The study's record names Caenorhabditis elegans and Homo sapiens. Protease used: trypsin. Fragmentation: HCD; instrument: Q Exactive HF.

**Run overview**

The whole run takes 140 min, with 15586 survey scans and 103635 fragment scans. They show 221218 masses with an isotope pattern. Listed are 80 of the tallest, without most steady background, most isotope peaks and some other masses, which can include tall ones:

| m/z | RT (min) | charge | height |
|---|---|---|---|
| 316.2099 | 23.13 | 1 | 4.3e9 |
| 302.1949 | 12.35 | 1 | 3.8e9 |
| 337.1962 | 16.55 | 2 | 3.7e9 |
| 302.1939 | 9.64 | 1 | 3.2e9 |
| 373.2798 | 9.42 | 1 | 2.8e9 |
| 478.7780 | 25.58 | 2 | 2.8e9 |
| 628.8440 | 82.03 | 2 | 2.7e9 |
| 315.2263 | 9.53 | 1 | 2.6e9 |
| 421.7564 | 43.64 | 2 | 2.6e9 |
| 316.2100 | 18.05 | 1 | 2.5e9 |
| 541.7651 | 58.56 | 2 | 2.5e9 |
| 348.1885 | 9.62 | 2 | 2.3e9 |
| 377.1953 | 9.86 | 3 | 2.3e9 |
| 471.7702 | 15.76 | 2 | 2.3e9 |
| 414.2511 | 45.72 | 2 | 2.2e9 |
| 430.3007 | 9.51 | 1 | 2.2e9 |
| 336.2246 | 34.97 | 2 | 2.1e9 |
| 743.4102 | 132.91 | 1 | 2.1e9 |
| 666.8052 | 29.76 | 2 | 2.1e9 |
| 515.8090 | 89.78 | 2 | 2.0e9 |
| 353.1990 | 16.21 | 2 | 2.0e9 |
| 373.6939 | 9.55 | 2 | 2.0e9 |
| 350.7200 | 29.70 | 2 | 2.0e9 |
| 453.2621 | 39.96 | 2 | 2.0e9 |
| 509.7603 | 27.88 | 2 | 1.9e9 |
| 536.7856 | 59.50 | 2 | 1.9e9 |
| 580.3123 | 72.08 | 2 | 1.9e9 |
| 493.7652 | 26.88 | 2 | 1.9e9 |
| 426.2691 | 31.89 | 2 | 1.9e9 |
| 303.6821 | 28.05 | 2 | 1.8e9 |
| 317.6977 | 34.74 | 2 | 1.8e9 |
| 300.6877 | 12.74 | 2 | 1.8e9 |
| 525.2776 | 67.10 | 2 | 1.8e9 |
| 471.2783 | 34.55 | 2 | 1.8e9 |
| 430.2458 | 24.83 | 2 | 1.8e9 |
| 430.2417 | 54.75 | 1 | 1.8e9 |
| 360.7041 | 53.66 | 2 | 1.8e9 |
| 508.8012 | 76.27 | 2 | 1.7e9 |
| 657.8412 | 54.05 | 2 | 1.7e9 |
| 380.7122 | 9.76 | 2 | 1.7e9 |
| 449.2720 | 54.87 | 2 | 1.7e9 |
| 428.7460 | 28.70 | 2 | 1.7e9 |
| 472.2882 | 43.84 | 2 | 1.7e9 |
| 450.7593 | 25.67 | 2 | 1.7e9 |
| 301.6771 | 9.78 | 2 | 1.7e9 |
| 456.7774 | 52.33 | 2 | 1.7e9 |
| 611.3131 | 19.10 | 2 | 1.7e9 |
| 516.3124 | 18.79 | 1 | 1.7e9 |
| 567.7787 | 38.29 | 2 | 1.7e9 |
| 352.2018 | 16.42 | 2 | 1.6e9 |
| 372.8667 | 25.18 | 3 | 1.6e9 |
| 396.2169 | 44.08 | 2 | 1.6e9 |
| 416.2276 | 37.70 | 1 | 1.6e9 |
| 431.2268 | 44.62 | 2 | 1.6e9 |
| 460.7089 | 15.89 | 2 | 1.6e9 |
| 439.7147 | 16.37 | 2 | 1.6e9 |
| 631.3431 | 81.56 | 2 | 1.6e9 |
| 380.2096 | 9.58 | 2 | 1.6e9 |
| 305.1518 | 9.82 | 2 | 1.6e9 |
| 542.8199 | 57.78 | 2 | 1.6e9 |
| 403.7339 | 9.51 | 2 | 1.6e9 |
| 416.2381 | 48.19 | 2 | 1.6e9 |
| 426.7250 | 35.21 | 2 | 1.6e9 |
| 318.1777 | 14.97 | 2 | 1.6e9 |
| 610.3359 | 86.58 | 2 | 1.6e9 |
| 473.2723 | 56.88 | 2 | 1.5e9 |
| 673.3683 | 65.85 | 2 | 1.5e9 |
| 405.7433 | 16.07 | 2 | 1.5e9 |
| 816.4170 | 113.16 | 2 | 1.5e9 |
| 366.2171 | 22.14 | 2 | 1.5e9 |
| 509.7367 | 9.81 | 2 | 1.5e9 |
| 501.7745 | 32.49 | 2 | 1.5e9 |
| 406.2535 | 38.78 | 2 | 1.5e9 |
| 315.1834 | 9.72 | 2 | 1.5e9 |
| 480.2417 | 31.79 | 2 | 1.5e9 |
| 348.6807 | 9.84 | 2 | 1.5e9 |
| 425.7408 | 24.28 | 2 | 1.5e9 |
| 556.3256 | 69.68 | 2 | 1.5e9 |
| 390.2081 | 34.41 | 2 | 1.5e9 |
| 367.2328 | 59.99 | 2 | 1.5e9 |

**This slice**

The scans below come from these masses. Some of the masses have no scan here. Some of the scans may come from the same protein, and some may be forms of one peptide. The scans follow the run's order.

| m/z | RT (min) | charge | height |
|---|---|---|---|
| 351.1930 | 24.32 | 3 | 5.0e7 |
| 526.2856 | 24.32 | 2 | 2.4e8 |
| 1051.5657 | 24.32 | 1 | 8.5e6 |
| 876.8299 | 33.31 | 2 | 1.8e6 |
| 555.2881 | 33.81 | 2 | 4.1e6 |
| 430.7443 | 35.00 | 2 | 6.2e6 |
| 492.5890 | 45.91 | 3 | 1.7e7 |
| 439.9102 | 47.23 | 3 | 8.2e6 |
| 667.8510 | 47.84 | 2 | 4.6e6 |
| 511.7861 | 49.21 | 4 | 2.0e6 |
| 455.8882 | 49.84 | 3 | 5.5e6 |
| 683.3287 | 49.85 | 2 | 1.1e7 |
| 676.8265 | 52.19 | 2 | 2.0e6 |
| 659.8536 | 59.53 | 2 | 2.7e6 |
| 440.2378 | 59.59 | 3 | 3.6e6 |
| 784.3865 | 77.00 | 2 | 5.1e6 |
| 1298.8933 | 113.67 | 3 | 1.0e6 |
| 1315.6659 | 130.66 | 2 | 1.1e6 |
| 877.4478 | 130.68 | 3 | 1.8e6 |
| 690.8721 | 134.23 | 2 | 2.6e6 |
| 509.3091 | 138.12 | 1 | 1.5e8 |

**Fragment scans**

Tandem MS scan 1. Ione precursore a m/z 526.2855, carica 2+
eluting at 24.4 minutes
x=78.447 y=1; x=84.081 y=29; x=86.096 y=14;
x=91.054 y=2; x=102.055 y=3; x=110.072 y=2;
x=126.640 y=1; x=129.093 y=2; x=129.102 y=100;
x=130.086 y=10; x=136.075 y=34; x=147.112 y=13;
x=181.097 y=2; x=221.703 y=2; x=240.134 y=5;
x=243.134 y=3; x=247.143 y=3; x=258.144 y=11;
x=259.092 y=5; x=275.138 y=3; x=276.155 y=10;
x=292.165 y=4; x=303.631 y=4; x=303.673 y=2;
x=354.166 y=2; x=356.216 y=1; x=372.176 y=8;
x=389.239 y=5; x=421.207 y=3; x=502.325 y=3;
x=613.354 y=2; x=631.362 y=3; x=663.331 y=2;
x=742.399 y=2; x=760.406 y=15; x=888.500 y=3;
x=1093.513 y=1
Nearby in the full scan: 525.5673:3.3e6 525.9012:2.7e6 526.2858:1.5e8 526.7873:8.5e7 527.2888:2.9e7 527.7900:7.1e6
Assigned peaks:
147.11  y1 +K
276.16  y2 +E
389.24  y3 +I
502.33  y4 +L
631.36  y5 +E
760.41  y6 +E
888.50  y7 +K
292.17  b2 +YK
421.21  b3 +E
663.33  b5 +EL
129.10  y1-H2O
130.09  y1-NH3
258.14  y2-H2O
613.35  y5-H2O
742.40  y6-H2O
275.14  b2-NH3
243.13  internal EL
259.09  internal EE
354.17  internal EEL-H2O
356.22  internal ELI
372.18  internal EEL
84.08  imm(K-NH3)
86.10  imm(L/I)
102.06  imm(E)
136.08  imm(Y)
Plausible peptides: {"YKEELIEK": "99%"}
From: Ribosomal protein uL24-like (RPL26L1, Q9UNX3, Homo sapiens)

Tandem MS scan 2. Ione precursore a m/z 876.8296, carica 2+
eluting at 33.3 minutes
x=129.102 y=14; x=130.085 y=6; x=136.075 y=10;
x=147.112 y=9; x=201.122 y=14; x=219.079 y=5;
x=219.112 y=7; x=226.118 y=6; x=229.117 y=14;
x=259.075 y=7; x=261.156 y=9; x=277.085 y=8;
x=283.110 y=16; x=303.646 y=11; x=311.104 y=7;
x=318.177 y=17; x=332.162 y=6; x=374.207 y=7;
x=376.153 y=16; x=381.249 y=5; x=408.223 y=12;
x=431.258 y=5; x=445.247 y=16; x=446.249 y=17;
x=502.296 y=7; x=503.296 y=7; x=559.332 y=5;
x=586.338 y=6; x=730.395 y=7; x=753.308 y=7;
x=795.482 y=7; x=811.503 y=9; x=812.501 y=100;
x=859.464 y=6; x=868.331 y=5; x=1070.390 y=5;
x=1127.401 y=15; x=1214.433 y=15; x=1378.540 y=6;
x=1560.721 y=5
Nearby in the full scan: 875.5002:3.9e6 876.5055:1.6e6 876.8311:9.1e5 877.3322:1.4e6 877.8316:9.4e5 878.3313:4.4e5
Assigned peaks:
147.11  y1 +K
261.16  y2 +N
408.22  y3 +F
753.31  y6 +DDD
868.33  y7 +D
1070.39  y9 +SD
1127.40  y10 +G
1214.43  y11 +S
229.12  b2 +VE
376.15  b3 +M(ox)
129.10  y1-H2O
130.09  y1-NH3
201.12  a2
136.08  imm(Y)
Plausible peptides: {"VEM(ox)YSGSDDDDDFNK": "99%"}
From: Eukaryotic translation initiation factor 5B (EIF5B, O60841, Homo sapiens)

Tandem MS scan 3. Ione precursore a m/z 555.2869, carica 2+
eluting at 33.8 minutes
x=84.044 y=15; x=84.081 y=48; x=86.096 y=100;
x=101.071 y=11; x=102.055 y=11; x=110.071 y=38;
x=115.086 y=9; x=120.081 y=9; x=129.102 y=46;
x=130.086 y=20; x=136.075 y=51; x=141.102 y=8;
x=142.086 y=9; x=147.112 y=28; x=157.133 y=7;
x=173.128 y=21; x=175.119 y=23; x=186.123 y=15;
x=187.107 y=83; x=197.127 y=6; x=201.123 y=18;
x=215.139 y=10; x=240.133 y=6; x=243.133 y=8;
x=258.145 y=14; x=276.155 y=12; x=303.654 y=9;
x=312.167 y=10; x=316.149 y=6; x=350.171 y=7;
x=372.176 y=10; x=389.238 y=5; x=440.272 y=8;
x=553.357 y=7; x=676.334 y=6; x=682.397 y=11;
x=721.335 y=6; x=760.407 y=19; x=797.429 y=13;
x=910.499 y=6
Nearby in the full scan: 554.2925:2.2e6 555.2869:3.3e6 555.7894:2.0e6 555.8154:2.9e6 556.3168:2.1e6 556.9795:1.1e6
Against scan 1, this peptide measures about 58.00 Da heavier. The peaks in common include that scan's y1, y2, y3 and y6. Moved by the same mass: scan 1's b2 to 350.17, b5 to 721.34.
Assigned peaks:
147.11  y1 +K
276.16  y2 +E
389.24  y3 +I
760.41  y6 +EEL
350.17  b2 +YK(cm)
721.34  b5 +EEL
129.10  y1-H2O
130.09  y1-NH3
258.15  y2-H2O
372.18  internal EEL
84.04  imm(E-H2O)
84.08  imm(K-NH3)
86.10  imm(L/I)
102.06  imm(E)
136.08  imm(Y)
Plausible peptides: {"YK(cm)EELIEK": "70%"}
From: Ribosomal protein uL24-like (RPL26L1, Q9UNX3, Homo sapiens), if the peptide is right

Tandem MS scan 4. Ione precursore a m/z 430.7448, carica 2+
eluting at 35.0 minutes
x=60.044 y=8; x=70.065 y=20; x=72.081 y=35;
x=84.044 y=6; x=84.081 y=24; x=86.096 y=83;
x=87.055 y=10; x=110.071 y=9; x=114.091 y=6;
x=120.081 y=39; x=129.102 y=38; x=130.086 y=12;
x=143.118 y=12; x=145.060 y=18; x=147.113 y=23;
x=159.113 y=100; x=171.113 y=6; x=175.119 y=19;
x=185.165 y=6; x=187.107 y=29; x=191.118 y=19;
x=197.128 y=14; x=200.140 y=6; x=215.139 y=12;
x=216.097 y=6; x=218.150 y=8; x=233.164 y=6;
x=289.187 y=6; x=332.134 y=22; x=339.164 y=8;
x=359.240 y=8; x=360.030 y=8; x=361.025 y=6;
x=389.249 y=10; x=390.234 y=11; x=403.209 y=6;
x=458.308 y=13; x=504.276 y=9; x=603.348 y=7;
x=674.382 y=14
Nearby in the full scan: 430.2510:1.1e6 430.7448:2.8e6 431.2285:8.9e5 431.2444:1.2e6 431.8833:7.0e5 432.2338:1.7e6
Assigned peaks:
175.12  y1 +R
389.25  y3 +TL
504.28  y4 +D
603.35  y5 +V
674.38  y6 +A
187.11  b2 +SV
60.04  a1
159.11  a2
143.12  internal VA-CO
171.11  internal VA
197.13  internal TL-H2O
215.14  internal TL
72.08  imm(V)
86.10  imm(L/I)
Plausible peptides: {"SVAVDTLR": "90%"}
From: E3 ubiquitin-protein ligase RNFT2 (RNFT2, Q96EX2, Homo sapiens)

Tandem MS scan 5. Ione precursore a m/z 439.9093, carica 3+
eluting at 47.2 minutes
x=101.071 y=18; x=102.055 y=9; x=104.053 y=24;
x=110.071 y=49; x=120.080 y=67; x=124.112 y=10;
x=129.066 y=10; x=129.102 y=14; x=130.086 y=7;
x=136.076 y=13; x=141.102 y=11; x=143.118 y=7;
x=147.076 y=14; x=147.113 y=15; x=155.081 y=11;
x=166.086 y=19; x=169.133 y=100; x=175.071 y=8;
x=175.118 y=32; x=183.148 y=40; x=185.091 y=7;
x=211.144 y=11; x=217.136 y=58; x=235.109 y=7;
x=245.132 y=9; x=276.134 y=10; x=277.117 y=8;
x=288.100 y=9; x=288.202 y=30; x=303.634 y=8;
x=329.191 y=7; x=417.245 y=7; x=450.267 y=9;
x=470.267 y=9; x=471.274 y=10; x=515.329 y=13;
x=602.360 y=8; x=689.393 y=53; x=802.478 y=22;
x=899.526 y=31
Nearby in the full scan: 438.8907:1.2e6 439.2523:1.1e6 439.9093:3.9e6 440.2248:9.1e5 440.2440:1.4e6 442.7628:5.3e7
Assigned peaks:
175.12  y1 +R
288.20  y2 +L
417.25  y3 +E
602.36  y4 +K(cam)
689.39  y5 +S
802.48  y6 +L
899.53  y7 +P
450.27  y7++
245.13  b2 +IM
217.14  a2
102.06  imm(E)
104.05  imm(M)
Plausible peptides: {"IMSSPLSK(cam)ELR": "75%"}
From: Ribosomal protein uL24-like (RPL26L1, Q9UNX3, Homo sapiens) (or a close relative), if the peptide is right

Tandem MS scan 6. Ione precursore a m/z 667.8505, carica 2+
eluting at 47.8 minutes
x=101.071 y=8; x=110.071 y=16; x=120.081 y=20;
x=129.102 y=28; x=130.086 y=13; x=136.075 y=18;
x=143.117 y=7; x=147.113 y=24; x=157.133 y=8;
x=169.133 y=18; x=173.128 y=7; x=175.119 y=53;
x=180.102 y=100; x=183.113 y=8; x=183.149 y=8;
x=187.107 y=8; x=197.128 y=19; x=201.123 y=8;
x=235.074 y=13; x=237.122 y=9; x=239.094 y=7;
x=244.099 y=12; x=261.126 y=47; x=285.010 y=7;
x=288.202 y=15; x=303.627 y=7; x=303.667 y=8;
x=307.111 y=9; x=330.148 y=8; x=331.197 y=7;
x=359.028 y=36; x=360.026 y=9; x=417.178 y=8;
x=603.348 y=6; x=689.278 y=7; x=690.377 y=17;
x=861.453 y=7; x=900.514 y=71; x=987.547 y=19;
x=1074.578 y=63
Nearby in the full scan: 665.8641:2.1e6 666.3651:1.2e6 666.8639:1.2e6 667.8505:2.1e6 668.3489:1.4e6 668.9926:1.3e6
Assigned peaks:
175.12  y1 +R
288.20  y2 +L
603.35  y4 +K(cm)E
690.38  y5 +S
900.51  y7 +PL
987.55  y8 +S
1074.58  y9 +S
261.13  b2 +IM(ox)
197.13  b2-CH4SO
330.15  b3-H2O
417.18  b4-H2O
173.13  internal LS-CO
183.11  internal LS-H2O
201.12  internal LS
235.07  internal M(ox)S
Plausible peptides: {"IM(ox)SSPLSK(cm)ELR": "75%"}
From: Ribosomal protein uL24-like (RPL26L1, Q9UNX3, Homo sapiens) (or a close relative), if the peptide is right

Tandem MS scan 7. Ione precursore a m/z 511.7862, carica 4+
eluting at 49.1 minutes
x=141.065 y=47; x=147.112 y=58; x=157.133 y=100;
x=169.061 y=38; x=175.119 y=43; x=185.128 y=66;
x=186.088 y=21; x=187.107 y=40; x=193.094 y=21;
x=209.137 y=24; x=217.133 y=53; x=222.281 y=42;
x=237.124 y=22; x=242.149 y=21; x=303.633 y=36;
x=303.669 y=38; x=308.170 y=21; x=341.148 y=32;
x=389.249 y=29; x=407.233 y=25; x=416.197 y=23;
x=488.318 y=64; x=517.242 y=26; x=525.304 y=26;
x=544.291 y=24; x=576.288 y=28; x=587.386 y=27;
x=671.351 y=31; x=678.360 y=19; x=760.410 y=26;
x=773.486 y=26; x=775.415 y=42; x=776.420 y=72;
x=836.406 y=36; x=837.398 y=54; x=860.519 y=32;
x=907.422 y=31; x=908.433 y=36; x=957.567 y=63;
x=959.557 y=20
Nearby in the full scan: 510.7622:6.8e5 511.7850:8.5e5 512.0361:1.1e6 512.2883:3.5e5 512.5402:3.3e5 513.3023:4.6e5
Assigned peaks:
175.12  y1 +R
389.25  y3 +IT
488.32  y4 +V
587.39  y5 +V
773.49  y6 +K(cm)
860.52  y7 +S
957.57  y8 +P
186.09  b2 +AN
169.06  b2-NH3
308.17  internal GIH
Plausible peptides: {"ANGTTVHVGIHPSK(cm)VVITR": "40%"}
From: Ribosomal protein uL24-like (RPL26L1, Q9UNX3, Homo sapiens) (or a close relative), if the peptide is right

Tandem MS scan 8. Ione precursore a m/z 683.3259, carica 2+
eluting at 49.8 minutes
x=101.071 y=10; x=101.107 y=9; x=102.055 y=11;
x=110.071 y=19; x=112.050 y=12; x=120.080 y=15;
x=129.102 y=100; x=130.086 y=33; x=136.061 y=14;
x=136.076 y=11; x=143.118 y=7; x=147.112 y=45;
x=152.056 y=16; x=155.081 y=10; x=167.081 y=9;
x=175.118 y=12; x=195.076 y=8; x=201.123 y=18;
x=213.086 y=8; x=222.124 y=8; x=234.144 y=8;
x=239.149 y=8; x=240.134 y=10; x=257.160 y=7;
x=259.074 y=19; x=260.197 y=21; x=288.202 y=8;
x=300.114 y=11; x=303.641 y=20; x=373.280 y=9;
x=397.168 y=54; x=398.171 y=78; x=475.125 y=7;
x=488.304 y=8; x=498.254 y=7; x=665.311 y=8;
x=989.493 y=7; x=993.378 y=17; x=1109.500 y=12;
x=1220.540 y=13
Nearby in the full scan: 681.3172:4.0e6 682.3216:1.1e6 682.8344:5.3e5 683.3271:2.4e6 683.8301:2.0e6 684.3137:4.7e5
Assigned peaks:
147.11  y1 +K
260.20  y2 +L
373.28  y3 +I
488.30  y4 +D
1109.50  y9
257.16  b2 +KQ
993.38  b8
129.10  y1-H2O
130.09  y1-NH3
1220.54  y10-NH3
239.15  b2-H2O
240.13  b2-NH3
101.11  a1
101.07  imm(Q)
102.06  imm(E)
120.08  imm(F)
Plausible peptides: {"KQDFDEDDILK": "99%"}
From: Eukaryotic translation initiation factor 5B (EIF5B, O60841, Homo sapiens)

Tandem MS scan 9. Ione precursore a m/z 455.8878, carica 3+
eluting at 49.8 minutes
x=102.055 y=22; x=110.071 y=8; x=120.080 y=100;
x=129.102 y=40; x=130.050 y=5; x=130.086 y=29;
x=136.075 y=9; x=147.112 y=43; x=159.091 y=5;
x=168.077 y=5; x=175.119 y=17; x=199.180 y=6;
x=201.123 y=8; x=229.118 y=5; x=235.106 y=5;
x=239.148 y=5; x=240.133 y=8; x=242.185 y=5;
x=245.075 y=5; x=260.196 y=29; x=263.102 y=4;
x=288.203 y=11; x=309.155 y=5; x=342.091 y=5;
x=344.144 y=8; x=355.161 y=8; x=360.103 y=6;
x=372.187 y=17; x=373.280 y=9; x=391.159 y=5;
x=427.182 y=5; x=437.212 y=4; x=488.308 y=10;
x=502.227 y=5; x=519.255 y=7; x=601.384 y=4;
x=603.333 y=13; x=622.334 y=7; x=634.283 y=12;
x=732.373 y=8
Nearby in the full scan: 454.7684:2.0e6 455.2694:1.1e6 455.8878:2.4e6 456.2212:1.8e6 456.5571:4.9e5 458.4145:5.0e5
The same neutral mass as scan 8, in a different charge state and at about the same time. Shared peaks include scan 8's y1, y2, y3 and y4.
Assigned peaks:
147.11  y1 +K
260.20  y2 +L
373.28  y3 +I
488.31  y4 +D
603.33  y5 +D
732.37  y6 +E
372.19  b3 +KQD
519.26  b4 +F
634.28  b5 +D
129.10  y1-H2O
130.09  y1-NH3
242.19  y2-H2O
239.15  b2-H2O
240.13  b2-NH3
120.08  b2-H2O++
355.16  b3-NH3
502.23  b4-NH3
201.12  internal DI-CO
229.12  internal DI
235.11  internal DF-CO
245.08  internal DE
263.10  internal DF
342.09  internal DED-H2O
344.14  internal DDI
360.10  internal DED
391.16  internal QDF
102.06  imm(E)
Plausible peptides: {"KQDFDEDDILK": "99%"}
From: Eukaryotic translation initiation factor 5B (EIF5B, O60841, Homo sapiens)

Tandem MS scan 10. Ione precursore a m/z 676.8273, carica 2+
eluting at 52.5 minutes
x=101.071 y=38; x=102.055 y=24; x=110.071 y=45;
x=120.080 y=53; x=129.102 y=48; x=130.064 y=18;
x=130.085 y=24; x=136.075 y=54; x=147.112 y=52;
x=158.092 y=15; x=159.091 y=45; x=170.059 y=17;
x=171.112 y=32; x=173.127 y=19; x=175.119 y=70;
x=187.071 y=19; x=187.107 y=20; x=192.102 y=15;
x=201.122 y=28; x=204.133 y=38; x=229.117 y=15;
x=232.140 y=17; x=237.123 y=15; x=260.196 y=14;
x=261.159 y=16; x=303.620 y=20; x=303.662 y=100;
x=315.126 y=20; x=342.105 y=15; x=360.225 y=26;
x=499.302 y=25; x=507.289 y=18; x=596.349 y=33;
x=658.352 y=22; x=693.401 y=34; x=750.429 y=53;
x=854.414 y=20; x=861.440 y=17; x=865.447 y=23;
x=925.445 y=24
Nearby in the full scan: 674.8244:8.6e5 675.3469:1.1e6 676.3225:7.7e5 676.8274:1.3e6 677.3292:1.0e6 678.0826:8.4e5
Assigned peaks:
147.11  y1 +K
204.13  y2 +G
360.23  y4 +GV
507.29  y5 +F
854.41  y8 +EAM(ox)
925.45  y9 +A
171.11  b2 +IG
129.10  y1-H2O
130.09  y1-NH3
187.11  y2-NH3
861.44  y9-CH4SO
315.13  internal GEQ
101.07  imm(Q)
102.06  imm(E)
120.08  imm(F)
Plausible peptides: {"IGEQAEAM(ox)FGVGK": "99%"}
From: Inositol 1,4,5-trisphosphate-gated calcium channel ITPR3 (ITPR3, Q14573, Homo sapiens)

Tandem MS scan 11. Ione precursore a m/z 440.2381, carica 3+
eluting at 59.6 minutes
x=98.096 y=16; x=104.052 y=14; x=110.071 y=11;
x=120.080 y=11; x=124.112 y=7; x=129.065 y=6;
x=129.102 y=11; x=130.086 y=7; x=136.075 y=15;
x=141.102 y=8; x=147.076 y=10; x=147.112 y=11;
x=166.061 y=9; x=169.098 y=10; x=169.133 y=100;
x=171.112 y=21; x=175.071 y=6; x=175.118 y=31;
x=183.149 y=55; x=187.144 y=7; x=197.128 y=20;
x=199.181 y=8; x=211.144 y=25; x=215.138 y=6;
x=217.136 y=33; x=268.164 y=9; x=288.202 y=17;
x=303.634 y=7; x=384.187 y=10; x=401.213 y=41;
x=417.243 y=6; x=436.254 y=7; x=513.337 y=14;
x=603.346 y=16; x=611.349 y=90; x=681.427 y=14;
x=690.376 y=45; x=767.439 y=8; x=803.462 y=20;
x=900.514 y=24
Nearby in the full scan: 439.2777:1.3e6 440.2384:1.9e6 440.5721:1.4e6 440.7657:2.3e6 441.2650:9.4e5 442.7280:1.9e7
Assigned peaks:
175.12  y1 +R
288.20  y2 +L
417.24  y3 +E
603.35  y4 +K(cm)
690.38  y5 +S
803.46  y6 +L
900.51  y7 +P
217.14  a2
104.05  imm(M)
Plausible peptides: {"IMSSPLSK(cm)ELR": "75%"}
From: Ribosomal protein uL24-like (RPL26L1, Q9UNX3, Homo sapiens) (or a close relative), if the peptide is right

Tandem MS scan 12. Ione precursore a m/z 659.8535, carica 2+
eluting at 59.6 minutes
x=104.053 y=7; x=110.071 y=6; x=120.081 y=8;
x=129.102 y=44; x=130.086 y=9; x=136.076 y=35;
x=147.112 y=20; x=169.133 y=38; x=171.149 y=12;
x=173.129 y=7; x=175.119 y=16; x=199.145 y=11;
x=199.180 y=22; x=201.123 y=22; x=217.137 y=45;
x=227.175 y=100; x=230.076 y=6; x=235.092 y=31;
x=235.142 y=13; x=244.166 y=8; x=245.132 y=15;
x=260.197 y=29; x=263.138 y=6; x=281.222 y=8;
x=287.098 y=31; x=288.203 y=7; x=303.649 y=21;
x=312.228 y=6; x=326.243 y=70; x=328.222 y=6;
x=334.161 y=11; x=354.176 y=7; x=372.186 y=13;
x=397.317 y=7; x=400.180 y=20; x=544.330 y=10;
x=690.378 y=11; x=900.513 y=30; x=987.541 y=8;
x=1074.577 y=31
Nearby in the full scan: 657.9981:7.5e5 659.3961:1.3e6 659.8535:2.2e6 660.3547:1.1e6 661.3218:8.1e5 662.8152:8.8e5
Assigned peaks:
175.12  y1 +R
288.20  y2 +L
690.38  y5 +SK(cm)E
900.51  y7 +PL
987.54  y8 +S
1074.58  y9 +S
245.13  b2 +IM
217.14  a2
104.05  imm(M)
Plausible peptides: {"IMSSPLSK(cm)ELR": "70%"}
From: Ribosomal protein uL24-like (RPL26L1, Q9UNX3, Homo sapiens) (or a close relative), if the peptide is right

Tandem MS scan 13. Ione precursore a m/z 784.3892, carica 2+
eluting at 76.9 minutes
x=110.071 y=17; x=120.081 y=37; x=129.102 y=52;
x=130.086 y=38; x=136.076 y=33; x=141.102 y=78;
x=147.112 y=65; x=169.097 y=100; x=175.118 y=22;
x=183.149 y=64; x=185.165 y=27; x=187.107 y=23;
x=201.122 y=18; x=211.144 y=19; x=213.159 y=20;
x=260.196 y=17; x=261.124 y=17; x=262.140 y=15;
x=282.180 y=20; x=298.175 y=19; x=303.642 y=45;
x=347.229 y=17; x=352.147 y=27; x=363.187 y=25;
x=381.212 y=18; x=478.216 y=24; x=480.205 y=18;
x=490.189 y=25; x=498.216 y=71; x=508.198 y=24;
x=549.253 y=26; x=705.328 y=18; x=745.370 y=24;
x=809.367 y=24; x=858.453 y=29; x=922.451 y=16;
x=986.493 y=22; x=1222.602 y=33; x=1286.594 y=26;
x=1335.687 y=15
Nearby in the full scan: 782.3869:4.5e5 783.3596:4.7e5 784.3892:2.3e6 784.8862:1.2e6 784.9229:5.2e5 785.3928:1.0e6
Assigned peaks:
147.11  y1 +K
262.14  y2 +D
363.19  y3 +T
478.22  y4 +D
549.25  y5 +A
809.37  y7 +M(ox)L
922.45  y8 +I
1286.59  y11 +SNY
169.10  b2 +AP
282.18  b3 +I
129.10  y1-H2O
130.09  y1-NH3
745.37  y7-CH4SO
858.45  y8-CH4SO
141.10  a2
298.18  internal PIS
136.08  imm(Y)
Plausible peptides: {"APISNYIM(ox)LADTDK": "99%"}
From: Endoribonuclease Dicer (DICER1, Q9UPY3, Homo sapiens)

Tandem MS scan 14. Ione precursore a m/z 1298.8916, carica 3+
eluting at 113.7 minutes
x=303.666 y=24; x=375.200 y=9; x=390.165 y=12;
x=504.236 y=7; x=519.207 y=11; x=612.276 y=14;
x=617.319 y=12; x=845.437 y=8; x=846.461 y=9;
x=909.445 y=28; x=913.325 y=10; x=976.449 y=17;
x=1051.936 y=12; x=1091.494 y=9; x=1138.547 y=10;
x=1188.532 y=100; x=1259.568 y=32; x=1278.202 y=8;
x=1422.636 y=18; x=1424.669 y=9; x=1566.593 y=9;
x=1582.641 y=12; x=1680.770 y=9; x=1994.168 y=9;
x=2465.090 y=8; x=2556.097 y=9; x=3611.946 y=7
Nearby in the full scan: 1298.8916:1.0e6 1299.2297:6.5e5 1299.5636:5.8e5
Assigned peaks:
375.20  y3 +AER
504.24  y4 +E
617.32  y5 +L
976.45  y8 +TEE
1091.49  y9 +D
1188.53  y10 +P
1259.57  y11 +A
1422.64  y12 +Y
1582.64  y13 +C(cam)
2556.10  y22
390.17  internal PEY
519.21  internal PEYE
Plausible peptides: {"SYLSGEEVEDDLDLVGAPEYEC(cam)YAPDTEELEAER picked at isotope +2": "90%"}
From: Putative ribosome-binding factor A, mitochondrial (RBFA, Q8N0V3, Homo sapiens)

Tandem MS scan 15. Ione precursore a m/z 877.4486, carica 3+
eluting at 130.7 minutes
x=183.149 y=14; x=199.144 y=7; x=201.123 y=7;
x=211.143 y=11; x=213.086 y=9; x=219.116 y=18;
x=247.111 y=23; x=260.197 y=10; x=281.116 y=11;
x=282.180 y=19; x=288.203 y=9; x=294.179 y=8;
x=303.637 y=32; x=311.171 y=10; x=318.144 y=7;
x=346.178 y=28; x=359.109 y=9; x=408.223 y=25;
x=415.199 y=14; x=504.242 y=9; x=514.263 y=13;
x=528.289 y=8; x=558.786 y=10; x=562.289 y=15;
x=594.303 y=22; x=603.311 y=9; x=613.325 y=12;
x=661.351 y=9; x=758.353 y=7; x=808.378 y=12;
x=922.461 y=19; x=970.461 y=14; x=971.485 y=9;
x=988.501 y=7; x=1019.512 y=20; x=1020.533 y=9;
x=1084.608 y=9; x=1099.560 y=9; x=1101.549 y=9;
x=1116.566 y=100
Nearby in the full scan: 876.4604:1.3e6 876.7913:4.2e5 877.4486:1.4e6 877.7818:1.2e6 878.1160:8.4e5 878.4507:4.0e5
Assigned peaks:
504.24  y4
603.31  y5 +V
922.46  y8 +GYV
1019.51  y9 +P
1116.57  y10 +P
558.79  y10++
1099.56  y19++
247.11  b2 +M(ox)V
346.18  b3 +V
808.38  b7
1101.55  b10 +PPV
282.18  b3-CH4SO
415.20  b4-H2O
528.29  b5-H2O
219.12  a2
183.15  internal LP-CO
199.14  internal VV
201.12  internal SI
211.14  internal LP
213.09  internal DP
294.18  internal PPV
311.17  internal PVN
318.14  internal PGY
408.22  internal PPVN
514.26  internal PPGYV
594.30  internal PPVNW
Plausible peptides: {"M(ox)VVSIFDPPVNWLPPGYVVNQDK": "90%"}
From: Endoribonuclease Dicer (DICER1, Q9UPY3, Homo sapiens)

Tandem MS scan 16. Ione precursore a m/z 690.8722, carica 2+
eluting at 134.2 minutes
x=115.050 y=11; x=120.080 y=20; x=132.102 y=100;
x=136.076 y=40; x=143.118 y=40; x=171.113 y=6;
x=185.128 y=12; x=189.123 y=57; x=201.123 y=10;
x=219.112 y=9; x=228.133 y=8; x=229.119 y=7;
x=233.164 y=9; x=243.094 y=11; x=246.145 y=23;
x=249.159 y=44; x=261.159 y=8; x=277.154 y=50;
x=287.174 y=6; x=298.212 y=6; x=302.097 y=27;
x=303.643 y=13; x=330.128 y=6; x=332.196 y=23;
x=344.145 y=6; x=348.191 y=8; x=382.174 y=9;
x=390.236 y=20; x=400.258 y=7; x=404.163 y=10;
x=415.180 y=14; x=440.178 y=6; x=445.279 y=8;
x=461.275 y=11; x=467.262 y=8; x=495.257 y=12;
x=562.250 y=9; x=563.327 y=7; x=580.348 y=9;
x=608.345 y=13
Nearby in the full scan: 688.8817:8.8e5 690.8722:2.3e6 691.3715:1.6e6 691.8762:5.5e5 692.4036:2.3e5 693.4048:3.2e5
Assigned peaks:
132.10  y1 +L
189.12  y2 +G
246.15  y3 +G
277.15  b2 +YL
390.24  b3 +L
461.28  b4 +A
608.35  b5 +F
171.11  y2-H2O
228.13  y3-H2O
249.16  a2
580.35  a5
115.05  internal GG
185.13  internal LA
201.12  internal DL-CO
219.11  internal AF
229.12  internal DL
233.16  internal FL-CO
261.16  internal FL
298.21  internal LLA
302.10  internal ADD
332.20  internal LAF
344.15  internal DDL
415.18  internal LADD
445.28  internal LLAF
120.08  imm(F)
136.08  imm(Y)
Plausible peptides: {"YLLAFLADDLGGL": "99%"}
From: Isoform 2 of Caspase recruitment domain-containing protein 19 (CARD19, Q96LW7-2, Homo sapiens)

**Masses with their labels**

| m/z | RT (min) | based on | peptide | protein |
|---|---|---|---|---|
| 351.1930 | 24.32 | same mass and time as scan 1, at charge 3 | YKEELIEK | RPL26L1 |
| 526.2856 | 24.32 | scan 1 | YKEELIEK | RPL26L1 |
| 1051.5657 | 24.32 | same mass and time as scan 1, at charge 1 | YKEELIEK | RPL26L1 |
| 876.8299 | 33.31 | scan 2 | VEM(ox)YSGSDDDDDFNK | EIF5B |
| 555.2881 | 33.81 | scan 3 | YK(cm)EELIEK (uncertain) | RPL26L1, if the peptide is right |
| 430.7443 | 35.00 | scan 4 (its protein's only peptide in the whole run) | SVAVDTLR | RNFT2 (rests on one peptide) |
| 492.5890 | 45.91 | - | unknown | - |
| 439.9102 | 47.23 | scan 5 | IMSSPLSK(cam)ELR (uncertain) | RPL26L1 (or a close relative), if the peptide is right |
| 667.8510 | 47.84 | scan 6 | IM(ox)SSPLSK(cm)ELR (uncertain) | RPL26L1 (or a close relative), if the peptide is right |
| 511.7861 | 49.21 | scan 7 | ANGTTVHVGIHPSK(cm)VVITR (only a guess) | RPL26L1 (or a close relative), if the peptide is right |
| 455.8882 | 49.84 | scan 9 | KQDFDEDDILK | EIF5B |
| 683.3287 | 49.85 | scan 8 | KQDFDEDDILK | EIF5B |
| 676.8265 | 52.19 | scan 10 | IGEQAEAM(ox)FGVGK | ITPR3 |
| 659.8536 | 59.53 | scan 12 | IMSSPLSK(cm)ELR (uncertain) | RPL26L1 (or a close relative), if the peptide is right |
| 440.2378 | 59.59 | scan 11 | IMSSPLSK(cm)ELR (uncertain) | RPL26L1 (or a close relative), if the peptide is right |
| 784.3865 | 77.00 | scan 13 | APISNYIM(ox)LADTDK | DICER1 |
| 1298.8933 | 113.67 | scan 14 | SYLSGEEVEDDLDLVGAPEYEC(cam)YAPDTEELEAER picked at isotope +2 | RBFA |
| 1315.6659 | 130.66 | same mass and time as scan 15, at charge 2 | M(ox)VVSIFDPPVNWLPPGYVVNQDK | DICER1 |
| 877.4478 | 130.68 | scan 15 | M(ox)VVSIFDPPVNWLPPGYVVNQDK | DICER1 |
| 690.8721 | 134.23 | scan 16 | YLLAFLADDLGGL | CARD19 |
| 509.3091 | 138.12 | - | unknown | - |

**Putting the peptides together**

- Scans 2, 8 and 9: 2 peptides of Eukaryotic translation initiation factor 5B (EIF5B, O60841, Homo sapiens). These scans cover residues 50-60 and 131-145 of its 1220 residues.
- Scans 13 and 15: 2 peptides of Endoribonuclease Dicer (DICER1, Q9UPY3, Homo sapiens). These scans cover residues 555-568 and 1369-1391 of its 1922 residues.